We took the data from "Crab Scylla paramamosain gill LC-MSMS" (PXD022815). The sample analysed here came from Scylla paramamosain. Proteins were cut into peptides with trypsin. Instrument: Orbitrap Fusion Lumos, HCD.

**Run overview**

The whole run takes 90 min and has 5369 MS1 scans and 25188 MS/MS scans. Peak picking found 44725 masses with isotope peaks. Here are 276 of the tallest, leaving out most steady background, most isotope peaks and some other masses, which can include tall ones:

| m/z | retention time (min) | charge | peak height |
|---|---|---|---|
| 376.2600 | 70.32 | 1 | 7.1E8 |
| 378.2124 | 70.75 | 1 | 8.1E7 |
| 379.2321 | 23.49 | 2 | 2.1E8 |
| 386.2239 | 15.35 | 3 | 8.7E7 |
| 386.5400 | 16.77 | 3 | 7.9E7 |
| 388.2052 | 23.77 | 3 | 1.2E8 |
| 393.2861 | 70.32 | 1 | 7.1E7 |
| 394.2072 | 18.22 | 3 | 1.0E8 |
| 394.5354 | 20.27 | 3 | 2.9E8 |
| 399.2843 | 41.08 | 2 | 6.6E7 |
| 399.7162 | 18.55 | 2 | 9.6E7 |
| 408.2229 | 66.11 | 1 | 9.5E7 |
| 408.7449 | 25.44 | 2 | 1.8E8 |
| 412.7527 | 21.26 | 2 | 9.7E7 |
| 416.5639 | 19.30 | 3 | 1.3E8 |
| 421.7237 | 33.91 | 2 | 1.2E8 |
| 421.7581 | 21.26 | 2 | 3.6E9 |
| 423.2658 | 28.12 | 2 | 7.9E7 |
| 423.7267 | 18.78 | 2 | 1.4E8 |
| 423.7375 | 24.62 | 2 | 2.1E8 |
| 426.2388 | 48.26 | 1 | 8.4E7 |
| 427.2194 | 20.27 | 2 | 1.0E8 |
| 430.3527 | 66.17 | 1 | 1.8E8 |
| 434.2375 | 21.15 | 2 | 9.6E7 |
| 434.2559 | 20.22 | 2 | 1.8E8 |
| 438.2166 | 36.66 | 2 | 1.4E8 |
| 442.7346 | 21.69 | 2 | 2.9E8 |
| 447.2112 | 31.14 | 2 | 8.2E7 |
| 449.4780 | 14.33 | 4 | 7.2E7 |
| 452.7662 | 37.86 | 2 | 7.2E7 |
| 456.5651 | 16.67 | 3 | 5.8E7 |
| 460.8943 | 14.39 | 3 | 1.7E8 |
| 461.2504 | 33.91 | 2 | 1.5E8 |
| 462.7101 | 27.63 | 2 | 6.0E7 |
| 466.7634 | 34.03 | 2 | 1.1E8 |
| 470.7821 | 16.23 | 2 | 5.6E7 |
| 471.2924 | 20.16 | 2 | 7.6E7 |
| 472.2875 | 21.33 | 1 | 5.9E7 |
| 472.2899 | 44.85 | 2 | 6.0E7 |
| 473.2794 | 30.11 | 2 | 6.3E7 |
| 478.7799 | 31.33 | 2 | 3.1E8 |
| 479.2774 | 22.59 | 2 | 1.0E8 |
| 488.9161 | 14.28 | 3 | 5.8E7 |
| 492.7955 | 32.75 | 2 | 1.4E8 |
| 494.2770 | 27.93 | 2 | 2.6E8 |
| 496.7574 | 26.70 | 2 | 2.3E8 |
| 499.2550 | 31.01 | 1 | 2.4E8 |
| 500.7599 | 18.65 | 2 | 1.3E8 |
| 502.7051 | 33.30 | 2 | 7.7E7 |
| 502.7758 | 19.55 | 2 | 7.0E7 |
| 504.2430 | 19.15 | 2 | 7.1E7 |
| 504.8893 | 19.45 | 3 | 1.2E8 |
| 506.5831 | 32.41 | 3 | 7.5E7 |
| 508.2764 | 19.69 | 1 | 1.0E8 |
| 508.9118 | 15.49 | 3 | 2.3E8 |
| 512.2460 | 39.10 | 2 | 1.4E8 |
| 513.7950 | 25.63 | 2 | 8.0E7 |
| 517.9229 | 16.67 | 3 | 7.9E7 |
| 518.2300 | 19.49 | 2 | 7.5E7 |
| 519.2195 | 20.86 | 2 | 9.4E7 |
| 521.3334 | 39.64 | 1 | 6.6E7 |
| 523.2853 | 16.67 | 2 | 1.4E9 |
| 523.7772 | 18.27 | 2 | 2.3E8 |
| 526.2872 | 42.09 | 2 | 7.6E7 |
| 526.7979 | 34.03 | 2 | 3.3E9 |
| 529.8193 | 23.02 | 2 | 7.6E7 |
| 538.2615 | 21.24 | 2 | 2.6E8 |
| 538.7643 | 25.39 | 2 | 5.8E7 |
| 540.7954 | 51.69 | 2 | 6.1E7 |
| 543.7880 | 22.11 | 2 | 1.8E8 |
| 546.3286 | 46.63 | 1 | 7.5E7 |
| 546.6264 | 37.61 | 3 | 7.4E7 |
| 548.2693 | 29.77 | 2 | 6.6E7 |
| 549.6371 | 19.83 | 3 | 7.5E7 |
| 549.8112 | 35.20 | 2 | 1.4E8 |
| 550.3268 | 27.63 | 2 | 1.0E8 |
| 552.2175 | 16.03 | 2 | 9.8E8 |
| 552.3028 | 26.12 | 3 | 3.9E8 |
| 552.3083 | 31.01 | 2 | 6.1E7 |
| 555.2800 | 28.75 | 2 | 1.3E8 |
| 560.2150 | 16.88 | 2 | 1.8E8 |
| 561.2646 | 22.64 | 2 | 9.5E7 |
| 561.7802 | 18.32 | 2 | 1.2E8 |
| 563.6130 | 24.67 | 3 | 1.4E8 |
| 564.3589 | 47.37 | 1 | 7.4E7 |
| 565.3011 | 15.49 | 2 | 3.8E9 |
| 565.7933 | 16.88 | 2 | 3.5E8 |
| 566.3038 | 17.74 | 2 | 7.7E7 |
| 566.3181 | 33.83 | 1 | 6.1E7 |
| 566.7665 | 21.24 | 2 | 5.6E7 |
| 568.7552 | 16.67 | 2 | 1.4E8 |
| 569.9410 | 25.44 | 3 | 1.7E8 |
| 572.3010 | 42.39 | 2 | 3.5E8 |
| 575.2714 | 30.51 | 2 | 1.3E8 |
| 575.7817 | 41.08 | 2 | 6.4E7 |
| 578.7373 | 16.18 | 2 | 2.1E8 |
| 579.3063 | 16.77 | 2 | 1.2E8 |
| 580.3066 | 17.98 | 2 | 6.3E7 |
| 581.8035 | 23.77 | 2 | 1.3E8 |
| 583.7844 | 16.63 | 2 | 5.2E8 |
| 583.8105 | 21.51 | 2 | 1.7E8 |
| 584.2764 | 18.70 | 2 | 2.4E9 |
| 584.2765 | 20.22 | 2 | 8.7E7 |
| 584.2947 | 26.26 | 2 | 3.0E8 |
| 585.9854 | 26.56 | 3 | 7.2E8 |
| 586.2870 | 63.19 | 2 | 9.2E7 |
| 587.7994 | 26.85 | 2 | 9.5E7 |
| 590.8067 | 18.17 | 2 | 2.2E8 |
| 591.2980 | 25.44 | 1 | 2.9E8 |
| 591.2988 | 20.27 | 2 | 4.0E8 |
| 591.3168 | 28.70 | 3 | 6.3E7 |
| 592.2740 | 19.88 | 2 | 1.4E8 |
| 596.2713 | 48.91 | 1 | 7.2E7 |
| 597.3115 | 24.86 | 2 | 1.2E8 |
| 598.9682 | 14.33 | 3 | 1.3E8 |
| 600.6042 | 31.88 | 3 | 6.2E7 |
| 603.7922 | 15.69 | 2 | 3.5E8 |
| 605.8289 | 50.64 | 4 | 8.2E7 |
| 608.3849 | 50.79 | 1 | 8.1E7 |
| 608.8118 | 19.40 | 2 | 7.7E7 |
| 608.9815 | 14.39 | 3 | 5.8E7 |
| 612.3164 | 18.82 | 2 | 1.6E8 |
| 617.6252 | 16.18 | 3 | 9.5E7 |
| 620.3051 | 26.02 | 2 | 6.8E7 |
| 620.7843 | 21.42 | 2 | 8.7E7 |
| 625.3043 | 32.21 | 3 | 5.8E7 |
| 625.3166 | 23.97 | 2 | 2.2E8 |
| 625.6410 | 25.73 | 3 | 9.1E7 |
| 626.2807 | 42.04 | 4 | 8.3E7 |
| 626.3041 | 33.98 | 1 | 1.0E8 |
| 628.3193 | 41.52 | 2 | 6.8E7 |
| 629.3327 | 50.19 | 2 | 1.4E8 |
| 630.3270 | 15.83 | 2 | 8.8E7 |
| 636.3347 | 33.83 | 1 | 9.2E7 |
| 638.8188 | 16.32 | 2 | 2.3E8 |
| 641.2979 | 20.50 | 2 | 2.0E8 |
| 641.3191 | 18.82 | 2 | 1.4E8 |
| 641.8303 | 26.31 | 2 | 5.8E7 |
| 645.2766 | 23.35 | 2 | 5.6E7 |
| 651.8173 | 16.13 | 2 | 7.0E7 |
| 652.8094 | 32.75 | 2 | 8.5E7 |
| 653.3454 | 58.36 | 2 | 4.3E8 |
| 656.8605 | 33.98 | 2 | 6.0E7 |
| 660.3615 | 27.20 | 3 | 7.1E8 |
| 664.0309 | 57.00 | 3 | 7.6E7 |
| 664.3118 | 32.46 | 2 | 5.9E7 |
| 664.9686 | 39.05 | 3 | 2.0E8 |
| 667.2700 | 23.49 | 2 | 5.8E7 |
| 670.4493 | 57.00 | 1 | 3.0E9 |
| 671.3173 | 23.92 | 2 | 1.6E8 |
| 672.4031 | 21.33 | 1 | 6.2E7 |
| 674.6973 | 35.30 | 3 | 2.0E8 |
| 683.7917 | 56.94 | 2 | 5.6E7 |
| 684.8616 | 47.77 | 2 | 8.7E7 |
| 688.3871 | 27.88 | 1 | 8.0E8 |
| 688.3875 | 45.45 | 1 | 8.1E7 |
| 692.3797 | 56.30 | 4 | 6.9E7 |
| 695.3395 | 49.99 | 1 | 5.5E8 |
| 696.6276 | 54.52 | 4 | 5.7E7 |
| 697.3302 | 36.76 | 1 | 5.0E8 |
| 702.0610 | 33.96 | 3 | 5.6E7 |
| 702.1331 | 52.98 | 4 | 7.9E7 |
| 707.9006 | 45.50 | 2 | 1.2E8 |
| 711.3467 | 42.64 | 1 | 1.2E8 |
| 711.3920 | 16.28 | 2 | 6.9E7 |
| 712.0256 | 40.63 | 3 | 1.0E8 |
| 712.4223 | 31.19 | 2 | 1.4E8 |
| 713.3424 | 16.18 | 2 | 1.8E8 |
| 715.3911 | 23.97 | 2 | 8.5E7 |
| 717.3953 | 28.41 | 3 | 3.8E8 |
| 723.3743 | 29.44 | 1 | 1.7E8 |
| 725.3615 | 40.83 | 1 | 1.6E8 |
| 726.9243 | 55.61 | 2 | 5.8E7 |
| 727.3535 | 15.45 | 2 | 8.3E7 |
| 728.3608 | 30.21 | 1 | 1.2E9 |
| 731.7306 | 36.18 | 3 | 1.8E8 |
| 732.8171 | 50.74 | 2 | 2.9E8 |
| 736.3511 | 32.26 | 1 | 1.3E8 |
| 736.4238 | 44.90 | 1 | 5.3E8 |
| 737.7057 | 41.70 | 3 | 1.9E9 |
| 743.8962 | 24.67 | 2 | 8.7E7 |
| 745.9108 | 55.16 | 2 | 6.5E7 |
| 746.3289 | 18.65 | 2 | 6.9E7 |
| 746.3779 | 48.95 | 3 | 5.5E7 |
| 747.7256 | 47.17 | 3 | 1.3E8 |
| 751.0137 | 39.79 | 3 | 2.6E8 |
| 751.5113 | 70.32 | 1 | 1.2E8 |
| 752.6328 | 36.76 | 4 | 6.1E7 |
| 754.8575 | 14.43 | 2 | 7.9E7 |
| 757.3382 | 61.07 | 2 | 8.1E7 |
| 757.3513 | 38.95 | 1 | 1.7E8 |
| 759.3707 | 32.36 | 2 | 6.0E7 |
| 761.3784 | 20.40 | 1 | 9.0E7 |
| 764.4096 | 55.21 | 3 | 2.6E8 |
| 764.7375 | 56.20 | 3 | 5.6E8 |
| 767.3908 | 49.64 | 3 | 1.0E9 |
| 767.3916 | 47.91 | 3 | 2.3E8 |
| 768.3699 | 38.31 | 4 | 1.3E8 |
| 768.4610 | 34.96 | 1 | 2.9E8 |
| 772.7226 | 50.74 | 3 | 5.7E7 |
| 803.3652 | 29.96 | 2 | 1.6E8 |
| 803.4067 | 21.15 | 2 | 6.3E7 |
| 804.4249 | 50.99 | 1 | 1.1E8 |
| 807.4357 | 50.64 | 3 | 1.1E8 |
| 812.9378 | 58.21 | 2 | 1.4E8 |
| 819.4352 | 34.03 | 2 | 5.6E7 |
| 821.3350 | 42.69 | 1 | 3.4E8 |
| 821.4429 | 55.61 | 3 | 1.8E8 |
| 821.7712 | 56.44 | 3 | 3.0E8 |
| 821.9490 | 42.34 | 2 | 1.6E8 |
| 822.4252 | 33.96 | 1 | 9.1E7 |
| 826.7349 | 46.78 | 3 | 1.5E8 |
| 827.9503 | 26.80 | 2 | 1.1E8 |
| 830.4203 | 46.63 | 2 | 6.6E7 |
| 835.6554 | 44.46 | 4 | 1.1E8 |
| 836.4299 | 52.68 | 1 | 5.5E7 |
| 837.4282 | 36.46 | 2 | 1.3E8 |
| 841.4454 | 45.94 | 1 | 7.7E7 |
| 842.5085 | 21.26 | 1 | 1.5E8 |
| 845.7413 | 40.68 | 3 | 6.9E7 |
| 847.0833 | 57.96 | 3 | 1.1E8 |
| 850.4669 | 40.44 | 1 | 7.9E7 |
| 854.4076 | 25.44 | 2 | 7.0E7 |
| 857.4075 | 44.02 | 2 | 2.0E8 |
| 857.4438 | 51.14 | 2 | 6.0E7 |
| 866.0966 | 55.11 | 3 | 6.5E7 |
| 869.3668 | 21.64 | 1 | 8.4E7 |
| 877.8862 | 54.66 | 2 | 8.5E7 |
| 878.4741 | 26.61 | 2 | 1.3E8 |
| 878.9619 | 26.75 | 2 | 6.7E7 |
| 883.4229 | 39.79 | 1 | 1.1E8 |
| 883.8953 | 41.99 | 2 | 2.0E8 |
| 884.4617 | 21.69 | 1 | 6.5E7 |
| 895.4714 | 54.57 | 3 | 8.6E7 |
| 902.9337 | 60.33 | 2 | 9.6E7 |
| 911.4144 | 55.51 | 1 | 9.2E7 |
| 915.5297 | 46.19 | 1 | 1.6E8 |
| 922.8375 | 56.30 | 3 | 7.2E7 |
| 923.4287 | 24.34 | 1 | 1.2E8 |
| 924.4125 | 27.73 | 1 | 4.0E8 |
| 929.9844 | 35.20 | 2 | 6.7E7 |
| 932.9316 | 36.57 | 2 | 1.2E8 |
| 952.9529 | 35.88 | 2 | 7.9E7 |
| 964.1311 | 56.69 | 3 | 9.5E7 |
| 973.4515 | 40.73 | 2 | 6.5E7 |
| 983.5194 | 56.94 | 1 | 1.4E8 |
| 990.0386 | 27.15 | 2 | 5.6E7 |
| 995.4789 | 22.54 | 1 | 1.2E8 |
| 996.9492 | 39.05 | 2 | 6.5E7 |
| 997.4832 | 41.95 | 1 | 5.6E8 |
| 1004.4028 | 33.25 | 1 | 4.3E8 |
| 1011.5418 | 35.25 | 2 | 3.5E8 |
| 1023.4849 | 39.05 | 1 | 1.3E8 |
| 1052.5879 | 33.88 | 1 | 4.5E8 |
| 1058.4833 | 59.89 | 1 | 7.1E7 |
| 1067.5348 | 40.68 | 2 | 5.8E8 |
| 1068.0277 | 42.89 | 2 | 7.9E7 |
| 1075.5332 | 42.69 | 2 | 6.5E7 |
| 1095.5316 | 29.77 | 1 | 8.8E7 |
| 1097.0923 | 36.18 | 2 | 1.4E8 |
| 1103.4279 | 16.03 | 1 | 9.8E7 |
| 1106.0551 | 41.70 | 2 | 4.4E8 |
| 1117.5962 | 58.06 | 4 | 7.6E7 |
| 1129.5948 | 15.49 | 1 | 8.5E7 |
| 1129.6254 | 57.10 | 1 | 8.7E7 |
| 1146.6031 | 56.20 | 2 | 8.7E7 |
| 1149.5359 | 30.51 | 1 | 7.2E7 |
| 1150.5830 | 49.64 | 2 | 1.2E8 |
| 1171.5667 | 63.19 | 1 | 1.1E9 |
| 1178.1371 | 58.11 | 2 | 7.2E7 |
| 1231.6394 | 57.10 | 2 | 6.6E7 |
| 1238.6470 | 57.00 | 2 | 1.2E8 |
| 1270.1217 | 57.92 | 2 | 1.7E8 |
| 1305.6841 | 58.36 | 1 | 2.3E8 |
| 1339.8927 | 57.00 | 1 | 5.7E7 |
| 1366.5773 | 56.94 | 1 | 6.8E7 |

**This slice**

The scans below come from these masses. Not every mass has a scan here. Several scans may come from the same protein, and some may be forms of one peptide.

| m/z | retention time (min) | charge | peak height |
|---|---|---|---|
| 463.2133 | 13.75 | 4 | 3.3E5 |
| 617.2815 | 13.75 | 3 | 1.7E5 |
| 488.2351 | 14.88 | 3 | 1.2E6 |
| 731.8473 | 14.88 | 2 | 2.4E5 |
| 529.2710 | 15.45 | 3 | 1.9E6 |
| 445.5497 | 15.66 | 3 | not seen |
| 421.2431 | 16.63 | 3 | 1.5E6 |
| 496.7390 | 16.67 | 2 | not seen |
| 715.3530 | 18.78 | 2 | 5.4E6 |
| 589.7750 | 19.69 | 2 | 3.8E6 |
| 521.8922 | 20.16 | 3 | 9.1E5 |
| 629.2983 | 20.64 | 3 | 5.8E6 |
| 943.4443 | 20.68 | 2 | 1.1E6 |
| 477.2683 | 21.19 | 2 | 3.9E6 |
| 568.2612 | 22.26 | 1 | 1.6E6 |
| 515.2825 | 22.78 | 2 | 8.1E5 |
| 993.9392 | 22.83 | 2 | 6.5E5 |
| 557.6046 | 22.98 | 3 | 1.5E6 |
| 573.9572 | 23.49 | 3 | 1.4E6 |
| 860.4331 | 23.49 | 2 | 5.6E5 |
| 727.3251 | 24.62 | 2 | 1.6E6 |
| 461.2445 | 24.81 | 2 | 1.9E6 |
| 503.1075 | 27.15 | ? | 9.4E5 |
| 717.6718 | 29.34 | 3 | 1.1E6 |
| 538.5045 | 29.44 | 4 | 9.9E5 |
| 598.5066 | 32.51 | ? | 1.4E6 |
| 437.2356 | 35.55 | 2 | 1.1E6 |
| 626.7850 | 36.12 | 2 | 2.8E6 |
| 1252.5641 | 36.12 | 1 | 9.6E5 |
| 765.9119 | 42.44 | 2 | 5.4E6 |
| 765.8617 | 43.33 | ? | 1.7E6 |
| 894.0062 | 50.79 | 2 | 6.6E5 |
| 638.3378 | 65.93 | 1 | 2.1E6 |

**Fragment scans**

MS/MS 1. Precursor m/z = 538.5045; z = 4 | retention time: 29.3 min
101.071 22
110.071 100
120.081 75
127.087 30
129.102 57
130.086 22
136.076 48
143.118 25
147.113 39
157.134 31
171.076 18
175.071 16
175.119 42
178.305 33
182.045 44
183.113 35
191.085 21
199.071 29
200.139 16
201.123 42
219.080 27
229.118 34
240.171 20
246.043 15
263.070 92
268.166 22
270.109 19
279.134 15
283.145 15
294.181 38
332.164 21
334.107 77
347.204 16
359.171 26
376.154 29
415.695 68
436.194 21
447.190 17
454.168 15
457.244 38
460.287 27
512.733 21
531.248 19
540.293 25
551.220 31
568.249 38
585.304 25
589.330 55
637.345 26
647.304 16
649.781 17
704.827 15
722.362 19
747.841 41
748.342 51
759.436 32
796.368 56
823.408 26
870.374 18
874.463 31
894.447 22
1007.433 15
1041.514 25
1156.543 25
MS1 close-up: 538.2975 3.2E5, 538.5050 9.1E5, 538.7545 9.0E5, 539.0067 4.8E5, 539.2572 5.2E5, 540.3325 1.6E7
First choice: LDM[Oxidation]ALPSGGHDFATHQYFK [confident]
From: Fibrinogen C-terminal domain-containing protein (O3P69_015306, A0AAW0T5P5)
Matched peaks:
y1	147.113
y2	294.181
y3	457.244
y4	585.304
y5	722.362
y6	823.408
y7	894.447
y8	1041.514
y9	1156.543
y10++	647.304
y13++	747.841
y14++	796.368
y14+++	531.248
b2	229.118
b3	376.154
b4	447.190
y1-H2O	129.102
y1-NH3	130.086
a2	201.123
internal M[Oxidation]AL	332.164
internal DM[Oxidation]A	334.107
internal PSGGH	436.194
internal PSGGHD	551.220
immonium Q	101.071
immonium H	110.071
immonium F	120.081
immonium Y	136.076
y13++ M+1	748.342

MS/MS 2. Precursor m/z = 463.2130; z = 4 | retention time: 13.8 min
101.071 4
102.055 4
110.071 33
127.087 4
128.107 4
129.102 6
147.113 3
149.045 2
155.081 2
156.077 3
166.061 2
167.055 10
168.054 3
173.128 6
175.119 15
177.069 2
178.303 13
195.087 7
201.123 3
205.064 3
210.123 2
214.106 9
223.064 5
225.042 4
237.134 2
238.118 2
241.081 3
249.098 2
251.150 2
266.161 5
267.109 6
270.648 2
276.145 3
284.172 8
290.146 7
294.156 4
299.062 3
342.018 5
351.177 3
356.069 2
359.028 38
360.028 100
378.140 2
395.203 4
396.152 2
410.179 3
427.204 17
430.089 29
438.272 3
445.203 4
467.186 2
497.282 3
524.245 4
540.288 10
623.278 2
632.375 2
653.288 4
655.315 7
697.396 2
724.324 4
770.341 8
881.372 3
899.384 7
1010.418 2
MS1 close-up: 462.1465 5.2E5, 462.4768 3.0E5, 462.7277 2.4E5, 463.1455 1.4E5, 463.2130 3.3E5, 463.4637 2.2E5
First choice: VTGVHEEAQEDDIHDR [confident]
From: RNA-binding protein 8A (O3P69_002093, A0AAW0V6V1)
Matched peaks:
y1	175.119
y2	290.146
y3	427.204
y3++	214.106
y4	540.288
y4++	270.648
y5	655.315
y6	770.341
y7	899.384
b2	201.123
y3-NH3	410.179
y7-H2O	881.372
y8-NH3	1010.418
a2	173.128
internal GVH	294.156
internal HEE-H2O	378.140
internal TGVH	395.203
internal HEE	396.152
internal HEEA	467.186
immonium Q	101.071
immonium E	102.055
immonium H	110.071

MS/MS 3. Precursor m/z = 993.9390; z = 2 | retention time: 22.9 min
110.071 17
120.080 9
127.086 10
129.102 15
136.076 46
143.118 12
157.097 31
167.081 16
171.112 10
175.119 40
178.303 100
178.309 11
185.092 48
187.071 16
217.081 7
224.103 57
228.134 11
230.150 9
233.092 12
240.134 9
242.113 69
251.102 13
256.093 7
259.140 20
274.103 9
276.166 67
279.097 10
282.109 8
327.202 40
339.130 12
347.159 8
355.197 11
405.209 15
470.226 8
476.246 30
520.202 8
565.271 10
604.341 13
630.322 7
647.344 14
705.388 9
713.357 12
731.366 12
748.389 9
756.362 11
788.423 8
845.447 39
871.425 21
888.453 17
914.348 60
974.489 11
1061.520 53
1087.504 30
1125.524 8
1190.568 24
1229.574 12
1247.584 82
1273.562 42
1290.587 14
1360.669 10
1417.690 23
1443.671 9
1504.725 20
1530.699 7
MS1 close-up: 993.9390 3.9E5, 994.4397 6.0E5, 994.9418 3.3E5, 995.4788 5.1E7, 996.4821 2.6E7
First choice: YDPSGLGESEGM[Oxidation]TK[Carbamyl]AETR [doubtful]
From: Serine aminopeptidase S33 domain-containing protein (O3P69_006089, A0AAW0U6F5), if the peptide is right
Matched peaks:
y1	175.119
y2	276.166
y3	405.209
y4	476.246
y5	647.344
y6	748.389
b2	279.097
b5	520.202
y2-NH3	259.140
y5-NH3	630.322
y6-NH3	731.366
y8-CH4SO	888.453
y12-CH4SO	1290.587
a2	251.102
internal PSG-H2O	224.103
internal GLG	228.134
internal PSG	242.113
internal GES-H2O	256.093
internal GES	274.103
internal PSGL	355.197
immonium Y	136.076

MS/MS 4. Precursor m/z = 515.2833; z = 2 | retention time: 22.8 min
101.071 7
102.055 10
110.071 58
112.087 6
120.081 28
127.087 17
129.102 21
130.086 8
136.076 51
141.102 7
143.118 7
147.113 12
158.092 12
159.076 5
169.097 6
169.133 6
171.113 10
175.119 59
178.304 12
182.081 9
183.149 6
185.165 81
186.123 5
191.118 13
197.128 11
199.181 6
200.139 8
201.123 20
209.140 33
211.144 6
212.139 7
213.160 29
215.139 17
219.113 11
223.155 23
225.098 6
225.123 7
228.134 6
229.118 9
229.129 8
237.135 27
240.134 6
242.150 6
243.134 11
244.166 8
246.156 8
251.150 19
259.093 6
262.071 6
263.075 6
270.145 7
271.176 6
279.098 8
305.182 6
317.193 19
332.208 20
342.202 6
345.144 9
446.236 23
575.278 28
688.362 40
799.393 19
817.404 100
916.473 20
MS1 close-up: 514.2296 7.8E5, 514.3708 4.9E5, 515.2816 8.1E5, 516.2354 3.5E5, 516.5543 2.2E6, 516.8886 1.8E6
First choice: LVELEEAAR [confident]
From: Staphylococcal nuclease domain-containing protein 1 (O3P69_016033, A0AAW0TAN0)
Matched peaks:
y1	175.119
y2	246.156
y3	317.193
y4	446.236
y5	575.278
y6	688.362
y7	817.404
y8	916.473
b2	213.160
b3	342.202
y1-NH3	158.092
y2-NH3	229.129
y7-H2O	799.393
a2	185.165
internal VE-CO	201.123
internal EL-CO	215.139
internal EL-H2O	225.123
internal VE	229.118
internal EL	243.134
internal EE	259.093
immonium E	102.055
immonium R-NH3	112.087

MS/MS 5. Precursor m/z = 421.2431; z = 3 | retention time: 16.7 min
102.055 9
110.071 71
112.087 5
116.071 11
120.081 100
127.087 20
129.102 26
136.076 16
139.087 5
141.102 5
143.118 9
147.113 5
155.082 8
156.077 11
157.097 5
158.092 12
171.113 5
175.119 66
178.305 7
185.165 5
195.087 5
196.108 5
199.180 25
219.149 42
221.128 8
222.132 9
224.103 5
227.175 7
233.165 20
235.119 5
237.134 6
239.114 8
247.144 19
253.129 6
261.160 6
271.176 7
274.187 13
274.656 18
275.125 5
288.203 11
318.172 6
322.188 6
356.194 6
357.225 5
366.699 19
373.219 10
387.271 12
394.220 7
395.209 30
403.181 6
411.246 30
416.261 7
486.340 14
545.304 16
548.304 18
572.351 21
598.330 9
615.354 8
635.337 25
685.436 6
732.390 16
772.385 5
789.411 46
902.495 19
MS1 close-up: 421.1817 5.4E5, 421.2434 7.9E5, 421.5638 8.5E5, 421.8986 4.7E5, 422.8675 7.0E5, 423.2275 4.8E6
First choice: VFILGPSHHVR [confident]
From: Protein MEMO1 (O3P69_012994, A0AAW0TRD5)
Matched peaks:
y1	175.119
y2	274.187
y3	411.246
y4	548.304
y4++	274.656
y5	635.337
y5++	318.172
y6	732.390
y6++	366.699
y7	789.411
y7++	395.209
y8	902.495
b2	247.144
y1-NH3	158.092
y3-NH3	394.220
y7-NH3	772.385
a2	219.149
internal GP-CO	127.087
internal LG-CO	143.118
internal GP	155.082
internal LG	171.113
internal IL-CO	199.180
internal IL	227.175
internal FI-CO	233.165
internal HV	237.134
internal FI	261.160
internal HH	275.125
immonium H	110.071
immonium R-NH3	112.087
immonium F	120.081

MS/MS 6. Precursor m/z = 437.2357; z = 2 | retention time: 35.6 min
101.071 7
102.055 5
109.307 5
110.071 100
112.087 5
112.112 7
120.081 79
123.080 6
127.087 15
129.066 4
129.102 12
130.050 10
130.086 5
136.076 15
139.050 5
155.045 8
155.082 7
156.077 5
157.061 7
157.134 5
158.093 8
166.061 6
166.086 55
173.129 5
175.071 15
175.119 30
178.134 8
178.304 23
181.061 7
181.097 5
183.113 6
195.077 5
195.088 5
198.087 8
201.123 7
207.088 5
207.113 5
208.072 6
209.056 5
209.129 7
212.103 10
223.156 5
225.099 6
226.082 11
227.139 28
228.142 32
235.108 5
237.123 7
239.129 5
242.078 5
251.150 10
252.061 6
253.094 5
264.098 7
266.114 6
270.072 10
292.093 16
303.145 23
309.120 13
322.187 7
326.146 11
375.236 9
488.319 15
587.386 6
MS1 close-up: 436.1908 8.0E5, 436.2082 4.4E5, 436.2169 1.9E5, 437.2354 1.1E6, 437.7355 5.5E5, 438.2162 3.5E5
First choice: no reliable match

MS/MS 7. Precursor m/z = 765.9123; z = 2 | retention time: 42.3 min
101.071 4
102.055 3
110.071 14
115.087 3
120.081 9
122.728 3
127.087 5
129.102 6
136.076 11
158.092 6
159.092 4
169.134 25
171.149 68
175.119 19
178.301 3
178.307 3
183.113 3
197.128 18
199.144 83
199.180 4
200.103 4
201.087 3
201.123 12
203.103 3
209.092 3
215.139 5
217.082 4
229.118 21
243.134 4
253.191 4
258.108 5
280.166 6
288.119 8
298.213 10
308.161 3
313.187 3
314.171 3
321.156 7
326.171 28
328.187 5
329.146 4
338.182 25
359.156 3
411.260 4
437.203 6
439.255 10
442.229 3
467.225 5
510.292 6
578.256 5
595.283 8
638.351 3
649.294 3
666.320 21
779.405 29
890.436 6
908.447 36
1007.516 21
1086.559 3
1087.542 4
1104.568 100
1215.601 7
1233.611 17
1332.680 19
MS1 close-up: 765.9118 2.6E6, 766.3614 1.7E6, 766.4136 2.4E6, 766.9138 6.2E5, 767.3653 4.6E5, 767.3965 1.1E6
First choice: VVVEPVELAQEYR [confident]
From: NADH dehydrogenase [ubiquinone] iron-sulfur protein 3, mitochondrial (O3P69_004126, A0AAW0UHQ7)
Matched peaks:
y1	175.119
y2	338.182
y3	467.225
y4	595.283
y5	666.320
y6	779.405
y7	908.447
y8	1007.516
y9	1104.568
y10	1233.611
y11	1332.680
b2	199.144
b3	298.213
y1-NH3	158.092
y2-NH3	321.156
y4-NH3	578.256
y5-NH3	649.294
y7-H2O	890.436
y9-H2O	1086.559
y9-NH3	1087.542
y10-H2O	1215.601
a2	171.149
internal PV-CO	169.134
internal PV	197.128
internal AQ	200.103
internal VE-CO	201.123
internal EL-CO	215.139
internal VE	229.118
internal EL	243.134
internal QE	258.108
internal VEP-H2O	308.161
internal LAQ	313.187
internal ELA	314.171
internal VEP	326.171
internal VVE	328.187
internal AQE	329.146
internal PVEL	439.255
internal ELAQ	442.229
internal PVELA	510.292
internal PVELAQ	638.351
immonium Q	101.071
immonium E	102.055
immonium Y	136.076

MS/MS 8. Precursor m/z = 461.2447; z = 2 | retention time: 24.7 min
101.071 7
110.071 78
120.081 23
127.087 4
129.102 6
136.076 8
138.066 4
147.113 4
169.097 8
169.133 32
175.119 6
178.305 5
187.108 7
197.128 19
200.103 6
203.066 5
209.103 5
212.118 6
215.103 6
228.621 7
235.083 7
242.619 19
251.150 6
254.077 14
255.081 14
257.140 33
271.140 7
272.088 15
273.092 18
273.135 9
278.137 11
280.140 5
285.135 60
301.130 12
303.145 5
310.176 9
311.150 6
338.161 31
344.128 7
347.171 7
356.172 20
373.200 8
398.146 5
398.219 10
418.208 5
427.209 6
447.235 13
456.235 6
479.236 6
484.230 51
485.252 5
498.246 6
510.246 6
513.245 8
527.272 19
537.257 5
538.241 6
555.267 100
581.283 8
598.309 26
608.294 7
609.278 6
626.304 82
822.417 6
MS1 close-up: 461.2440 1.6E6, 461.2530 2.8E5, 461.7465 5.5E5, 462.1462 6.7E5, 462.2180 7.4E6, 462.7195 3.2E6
First choice: VDFLHYK [leaning]
From: Peptidase C1A papain C-terminal domain-containing protein (O3P69_019610, A0AAW0SYC0), if the peptide is right
Matched peaks:
y1	147.113
y2	310.176
y3	447.235
y6	822.417
b2	215.103
y1-H2O	129.102
a2	187.108
immonium H	110.071
immonium F	120.081
immonium Y	136.076

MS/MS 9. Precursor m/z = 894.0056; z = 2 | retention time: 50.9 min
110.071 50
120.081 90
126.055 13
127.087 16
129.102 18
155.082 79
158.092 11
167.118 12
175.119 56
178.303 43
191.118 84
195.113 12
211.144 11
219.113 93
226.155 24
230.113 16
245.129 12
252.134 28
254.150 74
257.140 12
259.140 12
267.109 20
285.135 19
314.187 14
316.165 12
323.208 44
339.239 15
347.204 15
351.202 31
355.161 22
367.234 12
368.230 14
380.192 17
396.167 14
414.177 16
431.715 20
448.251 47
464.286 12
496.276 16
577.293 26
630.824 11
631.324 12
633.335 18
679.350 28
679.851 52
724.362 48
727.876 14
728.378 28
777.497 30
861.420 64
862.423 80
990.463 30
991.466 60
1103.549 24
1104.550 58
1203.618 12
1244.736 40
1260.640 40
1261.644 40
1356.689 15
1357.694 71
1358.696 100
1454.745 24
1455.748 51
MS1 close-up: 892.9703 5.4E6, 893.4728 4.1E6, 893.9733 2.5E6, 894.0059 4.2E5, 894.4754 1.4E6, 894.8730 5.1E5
First choice: ALTQEPEQIPVPVPLR [tentative]
From: Serine aminopeptidase S33 domain-containing protein (O3P69_006089, A0AAW0U6F5), if the peptide is right
Matched peaks:
y1	175.119
y7	777.497
y11	1244.736
y1-NH3	158.092
y3-NH3	368.230
b2-H2O	167.118

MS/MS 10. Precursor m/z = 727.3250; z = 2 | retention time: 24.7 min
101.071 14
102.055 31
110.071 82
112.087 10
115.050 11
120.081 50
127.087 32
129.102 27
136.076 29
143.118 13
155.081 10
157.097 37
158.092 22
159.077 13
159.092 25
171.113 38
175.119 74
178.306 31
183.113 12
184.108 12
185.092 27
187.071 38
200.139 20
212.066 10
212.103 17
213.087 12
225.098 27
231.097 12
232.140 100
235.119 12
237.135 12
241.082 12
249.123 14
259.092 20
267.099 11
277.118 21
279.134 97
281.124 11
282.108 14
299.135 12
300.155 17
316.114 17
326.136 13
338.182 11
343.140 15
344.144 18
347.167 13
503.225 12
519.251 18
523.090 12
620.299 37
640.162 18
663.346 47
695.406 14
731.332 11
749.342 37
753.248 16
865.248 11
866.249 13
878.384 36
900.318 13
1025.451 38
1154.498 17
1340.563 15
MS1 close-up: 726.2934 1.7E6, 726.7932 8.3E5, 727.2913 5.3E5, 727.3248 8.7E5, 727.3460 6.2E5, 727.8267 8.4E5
First choice: LGEEFEETTADGR [confident]
From: Lipocalin/cytosolic fatty-acid binding domain-containing protein (O3P69_004088, A0AAW0UKM2)
Matched peaks:
y1	175.119
y2	232.140
y3	347.167
y5	519.251
y6	620.299
y7	749.342
y8	878.384
y9	1025.451
y10	1154.498
y12	1340.563
b2	171.113
b3	300.155
y1-NH3	158.092
y7-H2O	731.332
a2	143.118
internal GEE	316.114
immonium E	102.055
immonium R-NH3	112.087
immonium F	120.081

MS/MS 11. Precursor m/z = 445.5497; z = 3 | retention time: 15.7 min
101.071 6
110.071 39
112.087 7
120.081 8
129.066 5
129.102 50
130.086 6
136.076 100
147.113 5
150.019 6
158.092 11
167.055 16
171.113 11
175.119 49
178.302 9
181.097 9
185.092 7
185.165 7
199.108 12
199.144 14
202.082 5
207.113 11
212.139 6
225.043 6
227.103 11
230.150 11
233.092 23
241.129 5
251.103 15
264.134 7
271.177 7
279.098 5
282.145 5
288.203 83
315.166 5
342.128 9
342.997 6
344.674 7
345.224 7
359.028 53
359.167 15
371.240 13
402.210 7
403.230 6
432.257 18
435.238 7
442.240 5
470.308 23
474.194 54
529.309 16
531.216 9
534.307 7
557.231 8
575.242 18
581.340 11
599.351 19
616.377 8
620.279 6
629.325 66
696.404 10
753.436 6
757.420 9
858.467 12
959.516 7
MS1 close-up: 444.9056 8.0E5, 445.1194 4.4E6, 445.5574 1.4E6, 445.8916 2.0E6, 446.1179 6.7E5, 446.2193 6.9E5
First choice: RSDDTPEVLM[Oxidation]R [confident]
From: Adenylate kinase (O3P69_016617, A0AAW0SYH5)
Matched peaks:
y1	175.119
y3	435.238
y4	534.307
b3	359.167
b4	474.194
b5	575.242
y1-NH3	158.092
y3-CH4SO	371.240
y4-CH4SO	470.308
y5-CH4SO	599.351
y6-CH4SO	696.404
b5-H2O	557.231
immonium R-NH3	112.087
Likely interfering peptide: YDPTTKPEDIR (3+), giving b2 279.098, y2 288.203, y3 403.230, y5 629.325, y6 757.420, y7 858.467, y8 959.516

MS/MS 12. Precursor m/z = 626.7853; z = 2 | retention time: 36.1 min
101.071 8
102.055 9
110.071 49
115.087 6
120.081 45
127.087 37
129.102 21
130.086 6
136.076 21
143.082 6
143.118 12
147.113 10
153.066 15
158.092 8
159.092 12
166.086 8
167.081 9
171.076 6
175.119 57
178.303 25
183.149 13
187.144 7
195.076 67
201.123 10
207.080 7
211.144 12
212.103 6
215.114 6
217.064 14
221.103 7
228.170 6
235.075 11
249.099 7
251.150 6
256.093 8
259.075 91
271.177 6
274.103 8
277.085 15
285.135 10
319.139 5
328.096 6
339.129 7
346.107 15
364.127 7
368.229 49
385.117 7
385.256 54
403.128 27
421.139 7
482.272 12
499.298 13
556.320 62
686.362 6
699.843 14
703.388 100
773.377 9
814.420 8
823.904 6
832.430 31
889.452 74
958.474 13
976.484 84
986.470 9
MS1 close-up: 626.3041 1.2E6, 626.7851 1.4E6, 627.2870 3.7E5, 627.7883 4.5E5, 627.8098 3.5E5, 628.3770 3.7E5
First choice: [Acetyl]-SM[Oxidation]SGEFGNPLR [confident]
From: Rab6 (O3P69_007569, A0AAW0UXT0)
Matched peaks:
y1	175.119
y3	385.256
y4	499.298
y5	556.320
y6	703.388
y7	832.430
y8	889.452
y9	976.484
b2	277.085
b4	421.139
y1-NH3	158.092
y2-NH3	271.177
y3-NH3	368.229
y4-NH3	482.272
y6-NH3	686.362
y7-H2O	814.420
y9-H2O	958.474
b2-H2O	259.075
b3-H2O	346.107
b4-H2O	403.128
a1	102.055
internal PL-CO	183.149
internal M[Oxidation]S-CO	207.080
internal PL	211.144
internal NP	212.103
internal M[Oxidation]S-H2O	217.064
internal M[Oxidation]S	235.075
internal SGE-H2O	256.093
internal SGE	274.103
internal FGN	319.139
immonium F	120.081

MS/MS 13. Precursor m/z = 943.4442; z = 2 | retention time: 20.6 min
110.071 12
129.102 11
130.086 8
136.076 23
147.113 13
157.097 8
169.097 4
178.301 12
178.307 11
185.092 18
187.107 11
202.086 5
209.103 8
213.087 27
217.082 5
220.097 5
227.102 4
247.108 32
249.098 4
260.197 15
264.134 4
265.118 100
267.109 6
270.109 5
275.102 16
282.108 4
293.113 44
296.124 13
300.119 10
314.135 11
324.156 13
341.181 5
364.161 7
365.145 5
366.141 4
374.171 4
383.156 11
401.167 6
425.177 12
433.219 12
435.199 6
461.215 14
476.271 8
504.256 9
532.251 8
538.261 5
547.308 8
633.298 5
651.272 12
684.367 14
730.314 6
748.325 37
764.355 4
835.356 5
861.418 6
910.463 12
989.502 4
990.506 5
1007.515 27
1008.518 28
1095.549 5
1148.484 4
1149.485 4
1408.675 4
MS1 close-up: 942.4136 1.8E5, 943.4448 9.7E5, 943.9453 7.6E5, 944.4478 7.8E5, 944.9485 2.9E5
First choice: EYVSPDTSPPEHATDIK [confident]
From: Fibrinogen C-terminal domain-containing protein (O3P69_015306, A0AAW0T5P5)
Matched peaks:
y1	147.113
y2	260.197
y4	476.271
y5	547.308
y6	684.367
y8	910.463
y9	1007.515
y9++	504.256
b2	293.113
y1-H2O	129.102
y1-NH3	130.086
y9-H2O	989.502
b2-H2O	275.102
b3-H2O	374.171
a2	265.118
internal SP-CO	157.097
internal VS-H2O	169.097
internal SP	185.092
internal VS	187.107
internal HA	209.103
internal PD	213.087
internal DT	217.082
internal PE	227.102
internal EH-H2O	249.098
internal EH	267.109
internal SPD-H2O	282.108
internal PDT-H2O	296.124
internal SPD	300.119
internal PDT	314.135
internal PPE	324.156
internal PEH	364.161
internal SPDT	401.167
internal HATD	425.177
internal PEHA	435.199
internal PPEH	461.215
internal PPEHA	532.251
internal PPEHAT	633.298
internal PEHATD	651.272
immonium H	110.071
immonium Y	136.076
y9 M+1	1008.518

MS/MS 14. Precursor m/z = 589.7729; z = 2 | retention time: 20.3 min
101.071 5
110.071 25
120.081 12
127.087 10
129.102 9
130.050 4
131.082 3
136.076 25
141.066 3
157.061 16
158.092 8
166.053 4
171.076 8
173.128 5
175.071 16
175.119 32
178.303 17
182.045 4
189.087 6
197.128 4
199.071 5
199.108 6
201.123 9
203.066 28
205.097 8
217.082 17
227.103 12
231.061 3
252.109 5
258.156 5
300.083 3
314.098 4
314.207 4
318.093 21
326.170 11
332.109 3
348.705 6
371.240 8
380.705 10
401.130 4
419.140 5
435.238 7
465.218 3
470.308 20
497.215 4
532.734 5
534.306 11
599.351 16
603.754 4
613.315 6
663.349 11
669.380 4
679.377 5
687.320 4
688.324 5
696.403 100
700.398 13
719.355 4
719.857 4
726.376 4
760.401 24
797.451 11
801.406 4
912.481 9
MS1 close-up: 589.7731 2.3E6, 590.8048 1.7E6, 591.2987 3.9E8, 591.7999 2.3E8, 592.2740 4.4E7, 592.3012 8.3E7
Against scan 11, this peptide measures about 156.10 Da lighter. Shared peaks include scan 11's y1, y3 and y4. Shifted by that mass: scan 11's b3 to 203.066 (b2 here), b4 to 318.093 (b3 here), b5 to 419.140 (b4 here).
First choice: SDDTPEVLM[Oxidation]R [confident]
From: Adenylate kinase (O3P69_016617, A0AAW0SYH5)
Matched peaks:
y1	175.119
y3	435.238
y4	534.306
y5	663.349
y6	760.401
y6++	380.705
b2	203.066
b3	318.093
b4	419.140
y1-NH3	158.092
y2-CH4SO	258.156
y3-CH4SO	371.240
y4-CH4SO	470.308
y5-CH4SO	599.351
y6-CH4SO	696.403
y6-CH4SO++	348.705
y7-CH4SO	797.451
y8-CH4SO	912.481
b3-H2O	300.083
b4-H2O	401.130
a2	175.071
internal DDT-H2O	314.098
internal PEV	326.170
internal DDT	332.109

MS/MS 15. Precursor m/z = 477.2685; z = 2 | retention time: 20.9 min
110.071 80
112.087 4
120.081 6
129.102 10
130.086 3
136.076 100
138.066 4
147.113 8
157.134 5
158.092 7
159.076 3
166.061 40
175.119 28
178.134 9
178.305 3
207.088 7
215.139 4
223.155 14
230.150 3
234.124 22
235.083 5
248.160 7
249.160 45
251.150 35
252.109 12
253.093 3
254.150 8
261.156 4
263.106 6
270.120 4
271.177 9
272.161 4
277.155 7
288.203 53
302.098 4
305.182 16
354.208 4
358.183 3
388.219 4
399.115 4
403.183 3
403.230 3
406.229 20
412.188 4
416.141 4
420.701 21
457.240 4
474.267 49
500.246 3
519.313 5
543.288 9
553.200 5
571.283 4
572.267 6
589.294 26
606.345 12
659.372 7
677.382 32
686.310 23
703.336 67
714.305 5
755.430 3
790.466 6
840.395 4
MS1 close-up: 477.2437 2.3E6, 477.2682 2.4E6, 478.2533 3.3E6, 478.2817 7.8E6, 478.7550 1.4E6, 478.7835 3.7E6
First choice: YLASLTGTK [confident]
From: Fibrinogen C-terminal domain-containing protein (O3P69_015306, A0AAW0T5P5)
Matched peaks:
y1	147.113
y2	248.160
y3	305.182
y4	406.229
y5	519.313
y6	606.345
y7	677.382
y8	790.466
b2	277.155
y1-H2O	129.102
y1-NH3	130.086
y2-H2O	230.150
y4-H2O	388.219
y7-H2O	659.372
a2	249.160
internal LAS-H2O	254.150
internal LAS	272.161
immonium Y	136.076

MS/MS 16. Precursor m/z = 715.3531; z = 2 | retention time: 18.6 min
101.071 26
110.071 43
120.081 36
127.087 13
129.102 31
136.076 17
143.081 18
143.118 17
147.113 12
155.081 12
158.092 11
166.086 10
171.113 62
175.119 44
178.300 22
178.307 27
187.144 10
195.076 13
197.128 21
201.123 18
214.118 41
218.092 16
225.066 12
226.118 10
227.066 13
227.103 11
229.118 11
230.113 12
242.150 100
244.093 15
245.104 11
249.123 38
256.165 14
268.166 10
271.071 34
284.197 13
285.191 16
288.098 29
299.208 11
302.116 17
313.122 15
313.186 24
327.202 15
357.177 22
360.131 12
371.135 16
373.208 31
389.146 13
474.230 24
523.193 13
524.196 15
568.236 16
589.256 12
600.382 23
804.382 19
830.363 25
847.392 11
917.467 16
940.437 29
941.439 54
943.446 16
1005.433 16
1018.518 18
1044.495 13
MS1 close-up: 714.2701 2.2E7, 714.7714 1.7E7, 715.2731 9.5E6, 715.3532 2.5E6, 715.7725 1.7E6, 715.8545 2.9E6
First choice: VAAALPGM[Oxidation]ESNPEK [fairly confident]
From: Rab6 (O3P69_007569, A0AAW0UXT0)
Matched peaks:
y1	147.113
y3	373.208
b2	171.113
b3	242.150
b4	313.186
b10	943.446
y1-H2O	129.102
y9-CH4SO	940.437
a2	143.118
a4	285.191

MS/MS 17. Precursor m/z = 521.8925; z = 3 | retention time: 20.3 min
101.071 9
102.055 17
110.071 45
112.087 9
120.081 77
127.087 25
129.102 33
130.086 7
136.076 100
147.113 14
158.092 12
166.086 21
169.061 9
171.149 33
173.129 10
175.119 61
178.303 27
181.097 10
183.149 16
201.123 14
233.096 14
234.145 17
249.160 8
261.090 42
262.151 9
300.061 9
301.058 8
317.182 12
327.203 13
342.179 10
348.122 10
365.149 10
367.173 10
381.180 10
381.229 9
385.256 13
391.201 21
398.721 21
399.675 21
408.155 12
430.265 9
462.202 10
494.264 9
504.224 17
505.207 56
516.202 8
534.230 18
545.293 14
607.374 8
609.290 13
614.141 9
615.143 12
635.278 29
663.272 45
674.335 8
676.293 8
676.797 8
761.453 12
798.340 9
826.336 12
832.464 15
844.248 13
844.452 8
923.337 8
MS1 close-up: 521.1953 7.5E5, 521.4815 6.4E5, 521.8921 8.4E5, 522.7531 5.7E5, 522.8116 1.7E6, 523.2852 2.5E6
First choice: FDRDEYEDLM[Oxidation]SK [confident]
From: Ribosomal protein L10 (D2DSZ1)
Matched peaks:
y1	147.113
y2	234.145
y3	381.180
y4	494.264
y5	609.290
b4	534.230
b5	663.272
b6	826.336
y1-H2O	129.102
y1-NH3	130.086
y3-CH4SO	317.182
y4-CH4SO	430.265
y5-CH4SO	545.293
y6-CH4SO	674.335
a5	635.278
a6	798.340
internal DRDE	516.202
immonium E	102.055
immonium R-NH3	112.087
immonium F	120.081
immonium Y	136.076

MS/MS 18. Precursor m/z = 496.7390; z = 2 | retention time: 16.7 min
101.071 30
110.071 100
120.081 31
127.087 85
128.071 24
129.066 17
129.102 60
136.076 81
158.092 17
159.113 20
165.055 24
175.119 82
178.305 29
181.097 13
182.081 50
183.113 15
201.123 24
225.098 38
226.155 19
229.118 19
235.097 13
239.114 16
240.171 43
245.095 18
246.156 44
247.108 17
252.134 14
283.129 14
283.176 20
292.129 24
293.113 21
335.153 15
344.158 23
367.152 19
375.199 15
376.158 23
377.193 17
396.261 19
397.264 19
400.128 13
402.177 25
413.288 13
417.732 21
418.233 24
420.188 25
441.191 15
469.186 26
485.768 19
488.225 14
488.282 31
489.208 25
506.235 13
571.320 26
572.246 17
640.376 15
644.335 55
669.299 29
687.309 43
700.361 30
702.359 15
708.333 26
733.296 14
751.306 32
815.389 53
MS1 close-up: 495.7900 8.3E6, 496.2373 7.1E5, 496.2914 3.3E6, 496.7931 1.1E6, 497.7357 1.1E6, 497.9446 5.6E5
First choice: LDEM[Oxidation]LEAR [fairly confident]
From: Adenylate kinase (O3P69_016617, A0AAW0SYH5)
Matched peaks:
y1	175.119
y2	246.156
y3	375.199
y4	488.282
b2	229.118
y1-NH3	158.092
y5-CH4SO	571.320
y6-CH4SO	700.361
y7-CH4SO	815.389
a2	201.123
p-NH3++	488.225

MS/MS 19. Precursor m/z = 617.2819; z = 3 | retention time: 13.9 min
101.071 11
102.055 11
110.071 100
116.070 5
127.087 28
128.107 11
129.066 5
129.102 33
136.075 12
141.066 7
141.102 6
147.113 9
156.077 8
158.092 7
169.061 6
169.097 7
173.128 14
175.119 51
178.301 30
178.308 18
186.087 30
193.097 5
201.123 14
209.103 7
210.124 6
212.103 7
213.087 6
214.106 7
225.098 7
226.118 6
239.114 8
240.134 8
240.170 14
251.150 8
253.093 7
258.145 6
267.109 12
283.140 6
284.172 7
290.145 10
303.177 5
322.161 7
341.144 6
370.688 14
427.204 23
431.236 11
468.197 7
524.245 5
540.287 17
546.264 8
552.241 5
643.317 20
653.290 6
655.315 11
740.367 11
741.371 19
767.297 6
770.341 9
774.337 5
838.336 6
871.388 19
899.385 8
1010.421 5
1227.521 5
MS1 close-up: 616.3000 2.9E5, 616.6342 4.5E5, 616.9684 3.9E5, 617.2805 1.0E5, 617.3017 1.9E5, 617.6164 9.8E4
Same neutral mass as scan 2, in a different charge state and at about the same time. The peaks in common include scan 2's y1, y2, y3, y3++, y4, y5, y6 and y7.
First choice: VTGVHEEAQEDDIHDR [confident]
From: RNA-binding protein 8A (O3P69_002093, A0AAW0V6V1)
Matched peaks:
y1	175.119
y2	290.145
y3	427.204
y3++	214.106
y4	540.287
y5	655.315
y6	770.341
y7	899.385
y10	1227.521
b2	201.123
b3	258.145
y1-NH3	158.092
y8-NH3	1010.421
b3-H2O	240.134
a2	173.128
immonium Q	101.071
immonium E	102.055
immonium H	110.071

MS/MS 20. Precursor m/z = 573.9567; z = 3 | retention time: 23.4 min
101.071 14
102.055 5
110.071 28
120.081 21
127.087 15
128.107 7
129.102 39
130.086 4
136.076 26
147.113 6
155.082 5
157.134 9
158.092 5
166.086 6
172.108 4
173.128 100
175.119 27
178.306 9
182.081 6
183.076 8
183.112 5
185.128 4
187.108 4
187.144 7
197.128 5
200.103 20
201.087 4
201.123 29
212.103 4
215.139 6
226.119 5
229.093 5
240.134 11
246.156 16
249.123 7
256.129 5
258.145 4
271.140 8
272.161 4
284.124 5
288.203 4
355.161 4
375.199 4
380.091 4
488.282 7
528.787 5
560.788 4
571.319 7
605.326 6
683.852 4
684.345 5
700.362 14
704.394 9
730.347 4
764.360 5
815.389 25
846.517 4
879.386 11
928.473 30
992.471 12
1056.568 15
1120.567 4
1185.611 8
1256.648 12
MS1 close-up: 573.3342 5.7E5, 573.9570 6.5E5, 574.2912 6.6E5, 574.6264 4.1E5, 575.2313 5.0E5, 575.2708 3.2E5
Relative to scan 18, the neutral mass is about 727.38 Da heavier. The peaks in common include that scan's y1, y2, y3 and y4.
First choice: TVAQAEKLDEM[Oxidation]LEAR [confident]
From: Adenylate kinase (O3P69_016617, A0AAW0SYH5)
Matched peaks:
y1	175.119
y2	246.156
y3	375.199
y4	488.282
y6	764.360
y7	879.386
y8	992.471
y9	1120.567
y9++	560.788
b2	201.123
b3	272.161
y1-NH3	158.092
y5-CH4SO	571.319
y6-CH4SO	700.362
y7-CH4SO	815.389
y8-CH4SO	928.473
y9-CH4SO	1056.568
y9-CH4SO++	528.787
y10-CH4SO	1185.611
y11-CH4SO	1256.648
b2-H2O	183.112
a2	173.128
internal AQA	271.140
immonium Q	101.071
immonium E	102.055

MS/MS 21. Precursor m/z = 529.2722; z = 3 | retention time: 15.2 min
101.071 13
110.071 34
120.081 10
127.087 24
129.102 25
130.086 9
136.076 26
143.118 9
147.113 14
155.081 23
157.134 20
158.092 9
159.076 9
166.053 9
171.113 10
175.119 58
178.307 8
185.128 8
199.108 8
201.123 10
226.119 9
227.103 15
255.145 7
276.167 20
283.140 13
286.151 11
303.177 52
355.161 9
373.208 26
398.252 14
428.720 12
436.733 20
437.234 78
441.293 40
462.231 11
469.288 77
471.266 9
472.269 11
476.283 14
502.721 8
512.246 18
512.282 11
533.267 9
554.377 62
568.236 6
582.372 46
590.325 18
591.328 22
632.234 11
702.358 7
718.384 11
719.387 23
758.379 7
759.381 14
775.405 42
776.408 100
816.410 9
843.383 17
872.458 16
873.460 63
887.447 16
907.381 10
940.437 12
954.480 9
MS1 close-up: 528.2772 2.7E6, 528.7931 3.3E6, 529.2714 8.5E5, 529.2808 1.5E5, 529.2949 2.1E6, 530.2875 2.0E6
Compared with scan 16, this peptide measures about 156.10 Da heavier. The peaks in common include scan 16's y1 and y3. Shifted by that mass: that scan's b3 to 398.252 (b4 here), b4 to 469.288 (b5 here).
First choice: RVAAALPGM[Oxidation]ESNPEK [fairly confident]
From: Rab6 (O3P69_007569, A0AAW0UXT0)
Matched peaks:
y1	147.113
y3	373.208
y8	907.381
y9++	502.721
b4	398.252
b5	469.288
b6	582.372
y1-H2O	129.102
y1-NH3	130.086
y8-CH4SO	843.383
y9-CH4SO	940.437
b2-NH3++	120.081
a5	441.293
a6	554.377
Likely interfering peptide: LAPGQNSITR (2+), giving y1 175.119, b2 185.128, y2 276.167, y4 476.283, y5 590.325, y6 718.384, y7 775.405, y8 872.458

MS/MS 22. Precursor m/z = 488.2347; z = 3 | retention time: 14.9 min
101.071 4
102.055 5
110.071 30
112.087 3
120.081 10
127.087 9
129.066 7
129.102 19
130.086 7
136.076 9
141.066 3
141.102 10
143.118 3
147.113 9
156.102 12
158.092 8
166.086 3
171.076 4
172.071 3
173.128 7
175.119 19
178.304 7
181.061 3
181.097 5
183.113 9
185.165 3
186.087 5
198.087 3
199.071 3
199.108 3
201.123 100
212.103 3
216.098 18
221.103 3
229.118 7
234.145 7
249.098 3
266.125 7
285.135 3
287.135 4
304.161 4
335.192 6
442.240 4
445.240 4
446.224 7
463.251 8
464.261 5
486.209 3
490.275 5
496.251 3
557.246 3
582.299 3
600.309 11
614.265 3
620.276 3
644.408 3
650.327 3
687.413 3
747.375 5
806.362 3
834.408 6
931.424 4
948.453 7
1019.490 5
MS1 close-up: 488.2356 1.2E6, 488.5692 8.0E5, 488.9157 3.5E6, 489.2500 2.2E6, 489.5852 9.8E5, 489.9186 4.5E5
First choice: DITNANSFHQTSK [confident]
From: Rab6 (O3P69_007569, A0AAW0UXT0)
Matched peaks:
y1	147.113
y2	234.145
y3	335.192
y4	463.251
y5	600.309
y6	747.375
y7	834.408
y8	948.453
y9	1019.490
b2	229.118
y1-H2O	129.102
y1-NH3	130.086
y4-H2O	445.240
y4-NH3	446.224
y5-H2O	582.299
y8-NH3	931.424
a2	201.123
internal NA-CO	158.092
internal NA	186.087
internal TN-H2O	198.087
internal TN	216.098
internal HQ	266.125
internal FH	285.135
internal TNA	287.135
internal NSFH	486.209
immonium Q	101.071
immonium H	110.071
immonium F	120.081

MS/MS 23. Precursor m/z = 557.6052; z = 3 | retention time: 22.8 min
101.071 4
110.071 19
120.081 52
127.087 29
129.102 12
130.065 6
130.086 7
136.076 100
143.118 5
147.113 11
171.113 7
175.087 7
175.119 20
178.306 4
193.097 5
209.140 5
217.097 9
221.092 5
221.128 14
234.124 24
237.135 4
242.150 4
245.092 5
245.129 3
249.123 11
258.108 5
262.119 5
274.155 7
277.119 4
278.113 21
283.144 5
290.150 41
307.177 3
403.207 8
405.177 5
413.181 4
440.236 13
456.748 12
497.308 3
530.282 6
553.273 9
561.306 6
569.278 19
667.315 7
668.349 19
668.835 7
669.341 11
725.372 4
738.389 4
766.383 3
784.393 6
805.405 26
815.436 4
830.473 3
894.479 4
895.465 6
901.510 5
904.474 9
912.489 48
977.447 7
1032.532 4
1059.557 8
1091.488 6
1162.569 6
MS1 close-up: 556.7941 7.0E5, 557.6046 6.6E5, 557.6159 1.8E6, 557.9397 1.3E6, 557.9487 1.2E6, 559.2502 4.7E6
First choice: NFTFEQVHVEGAHR [confident]
From: NADH dehydrogenase [ubiquinone] 1 alpha subcomplex subunit 9, mitochondrial (O3P69_008447, A0AAW0SLR9)
Matched peaks:
y1	175.119
y4	440.236
y5	569.278
y6	668.349
y7	805.405
y7++	403.207
y8	904.474
y9	1032.532
b2	262.119
b2-NH3	245.092
a2	234.124
internal EGA	258.108
internal FEQ	405.177
immonium Q	101.071
immonium H	110.071
immonium F	120.081

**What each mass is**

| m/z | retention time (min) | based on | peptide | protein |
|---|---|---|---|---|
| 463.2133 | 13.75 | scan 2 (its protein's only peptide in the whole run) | VTGVHEEAQEDDIHDR | RNA-binding protein 8A (A0AAW0V6V1) (rests on one peptide) |
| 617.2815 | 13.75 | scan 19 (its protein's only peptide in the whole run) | VTGVHEEAQEDDIHDR | RNA-binding protein 8A (A0AAW0V6V1) (rests on one peptide) |
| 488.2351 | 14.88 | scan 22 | DITNANSFHQTSK | Rab6 (A0AAW0UXT0) |
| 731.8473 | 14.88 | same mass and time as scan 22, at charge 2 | DITNANSFHQTSK | Rab6 (A0AAW0UXT0) |
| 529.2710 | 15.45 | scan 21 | RVAAALPGM[Oxidation]ESNPEK | Rab6 (A0AAW0UXT0) |
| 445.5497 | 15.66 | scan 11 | RSDDTPEVLM[Oxidation]R | Adenylate kinase (A0AAW0SYH5) |
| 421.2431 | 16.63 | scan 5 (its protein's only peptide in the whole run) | VFILGPSHHVR | Protein MEMO1 (A0AAW0TRD5) (rests on one peptide) |
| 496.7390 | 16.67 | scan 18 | LDEM[Oxidation]LEAR | Adenylate kinase (A0AAW0SYH5) |
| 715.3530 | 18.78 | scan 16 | VAAALPGM[Oxidation]ESNPEK | Rab6 (A0AAW0UXT0) |
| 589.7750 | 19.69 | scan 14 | SDDTPEVLM[Oxidation]R | Adenylate kinase (A0AAW0SYH5) |
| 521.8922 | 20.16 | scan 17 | FDRDEYEDLM[Oxidation]SK | Ribosomal protein L10 (D2DSZ1) |
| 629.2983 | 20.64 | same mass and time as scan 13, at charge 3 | EYVSPDTSPPEHATDIK | Fibrinogen C-terminal domain-containing protein (A0AAW0T5P5) |
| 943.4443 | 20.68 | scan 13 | EYVSPDTSPPEHATDIK | Fibrinogen C-terminal domain-containing protein (A0AAW0T5P5) |
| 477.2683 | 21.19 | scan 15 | YLASLTGTK | Fibrinogen C-terminal domain-containing protein (A0AAW0T5P5) |
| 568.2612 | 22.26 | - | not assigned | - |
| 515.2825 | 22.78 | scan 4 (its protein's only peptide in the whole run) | LVELEEAAR | Staphylococcal nuclease domain-containing protein 1 (A0AAW0TAN0) (rests on one peptide) |
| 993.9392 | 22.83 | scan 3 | YDPSGLGESEGM[Oxidation]TK[Carbamyl]AETR (only a guess) | Serine aminopeptidase S33 domain-containing protein (A0AAW0U6F5), if the peptide is right |
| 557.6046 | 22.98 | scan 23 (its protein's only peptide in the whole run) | NFTFEQVHVEGAHR | NADH dehydrogenase [ubiquinone] 1 alpha subcomplex subunit 9, mitochondrial (A0AAW0SLR9) (rests on one peptide) |
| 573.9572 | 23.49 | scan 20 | TVAQAEKLDEM[Oxidation]LEAR | Adenylate kinase (A0AAW0SYH5) |
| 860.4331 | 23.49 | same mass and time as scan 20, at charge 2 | TVAQAEKLDEM[Oxidation]LEAR | Adenylate kinase (A0AAW0SYH5) |
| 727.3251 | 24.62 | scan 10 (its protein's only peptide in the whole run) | LGEEFEETTADGR | Lipocalin/cytosolic fatty-acid binding domain-containing protein (A0AAW0UKM2) (rests on one peptide) |
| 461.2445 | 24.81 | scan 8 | VDFLHYK (uncertain) | Peptidase C1A papain C-terminal domain-containing protein (A0AAW0SYC0), if the peptide is right |
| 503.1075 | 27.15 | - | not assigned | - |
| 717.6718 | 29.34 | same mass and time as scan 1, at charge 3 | LDM[Oxidation]ALPSGGHDFATHQYFK | Fibrinogen C-terminal domain-containing protein (A0AAW0T5P5) |
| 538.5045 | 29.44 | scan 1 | LDM[Oxidation]ALPSGGHDFATHQYFK | Fibrinogen C-terminal domain-containing protein (A0AAW0T5P5) |
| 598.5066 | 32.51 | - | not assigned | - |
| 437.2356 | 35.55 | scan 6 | not assigned | - |
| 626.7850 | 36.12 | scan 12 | [Acetyl]-SM[Oxidation]SGEFGNPLR | Rab6 (A0AAW0UXT0) |
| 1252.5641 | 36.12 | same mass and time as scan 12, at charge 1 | [Acetyl]-SM[Oxidation]SGEFGNPLR | Rab6 (A0AAW0UXT0) |
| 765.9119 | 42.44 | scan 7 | VVVEPVELAQEYR | NADH dehydrogenase [ubiquinone] iron-sulfur protein 3, mitochondrial (A0AAW0UHQ7) |
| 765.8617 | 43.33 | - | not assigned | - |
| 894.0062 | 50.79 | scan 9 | ALTQEPEQIPVPVPLR (uncertain) | Serine aminopeptidase S33 domain-containing protein (A0AAW0U6F5), if the peptide is right |
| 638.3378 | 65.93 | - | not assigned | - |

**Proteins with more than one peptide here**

- Scans 1, 13 and 15: 3 peptides of Fibrinogen C-terminal domain-containing protein (O3P69_015306, A0AAW0T5P5). These scans cover residues 119-135, 241-259 and 267-275 of its 377 residues.
- Scans 11, 14, 18 and 20: 4 peptides of Adenylate kinase (O3P69_016617, A0AAW0SYH5). These scans cover residues 106-120 and 177-187 of its 242 residues.
- Scans 12, 16, 21 and 22: 4 peptides of Rab6 (O3P69_007569, A0AAW0UXT0). These scans cover residues 2-12, 94-106 and 169-183 of its 212 residues.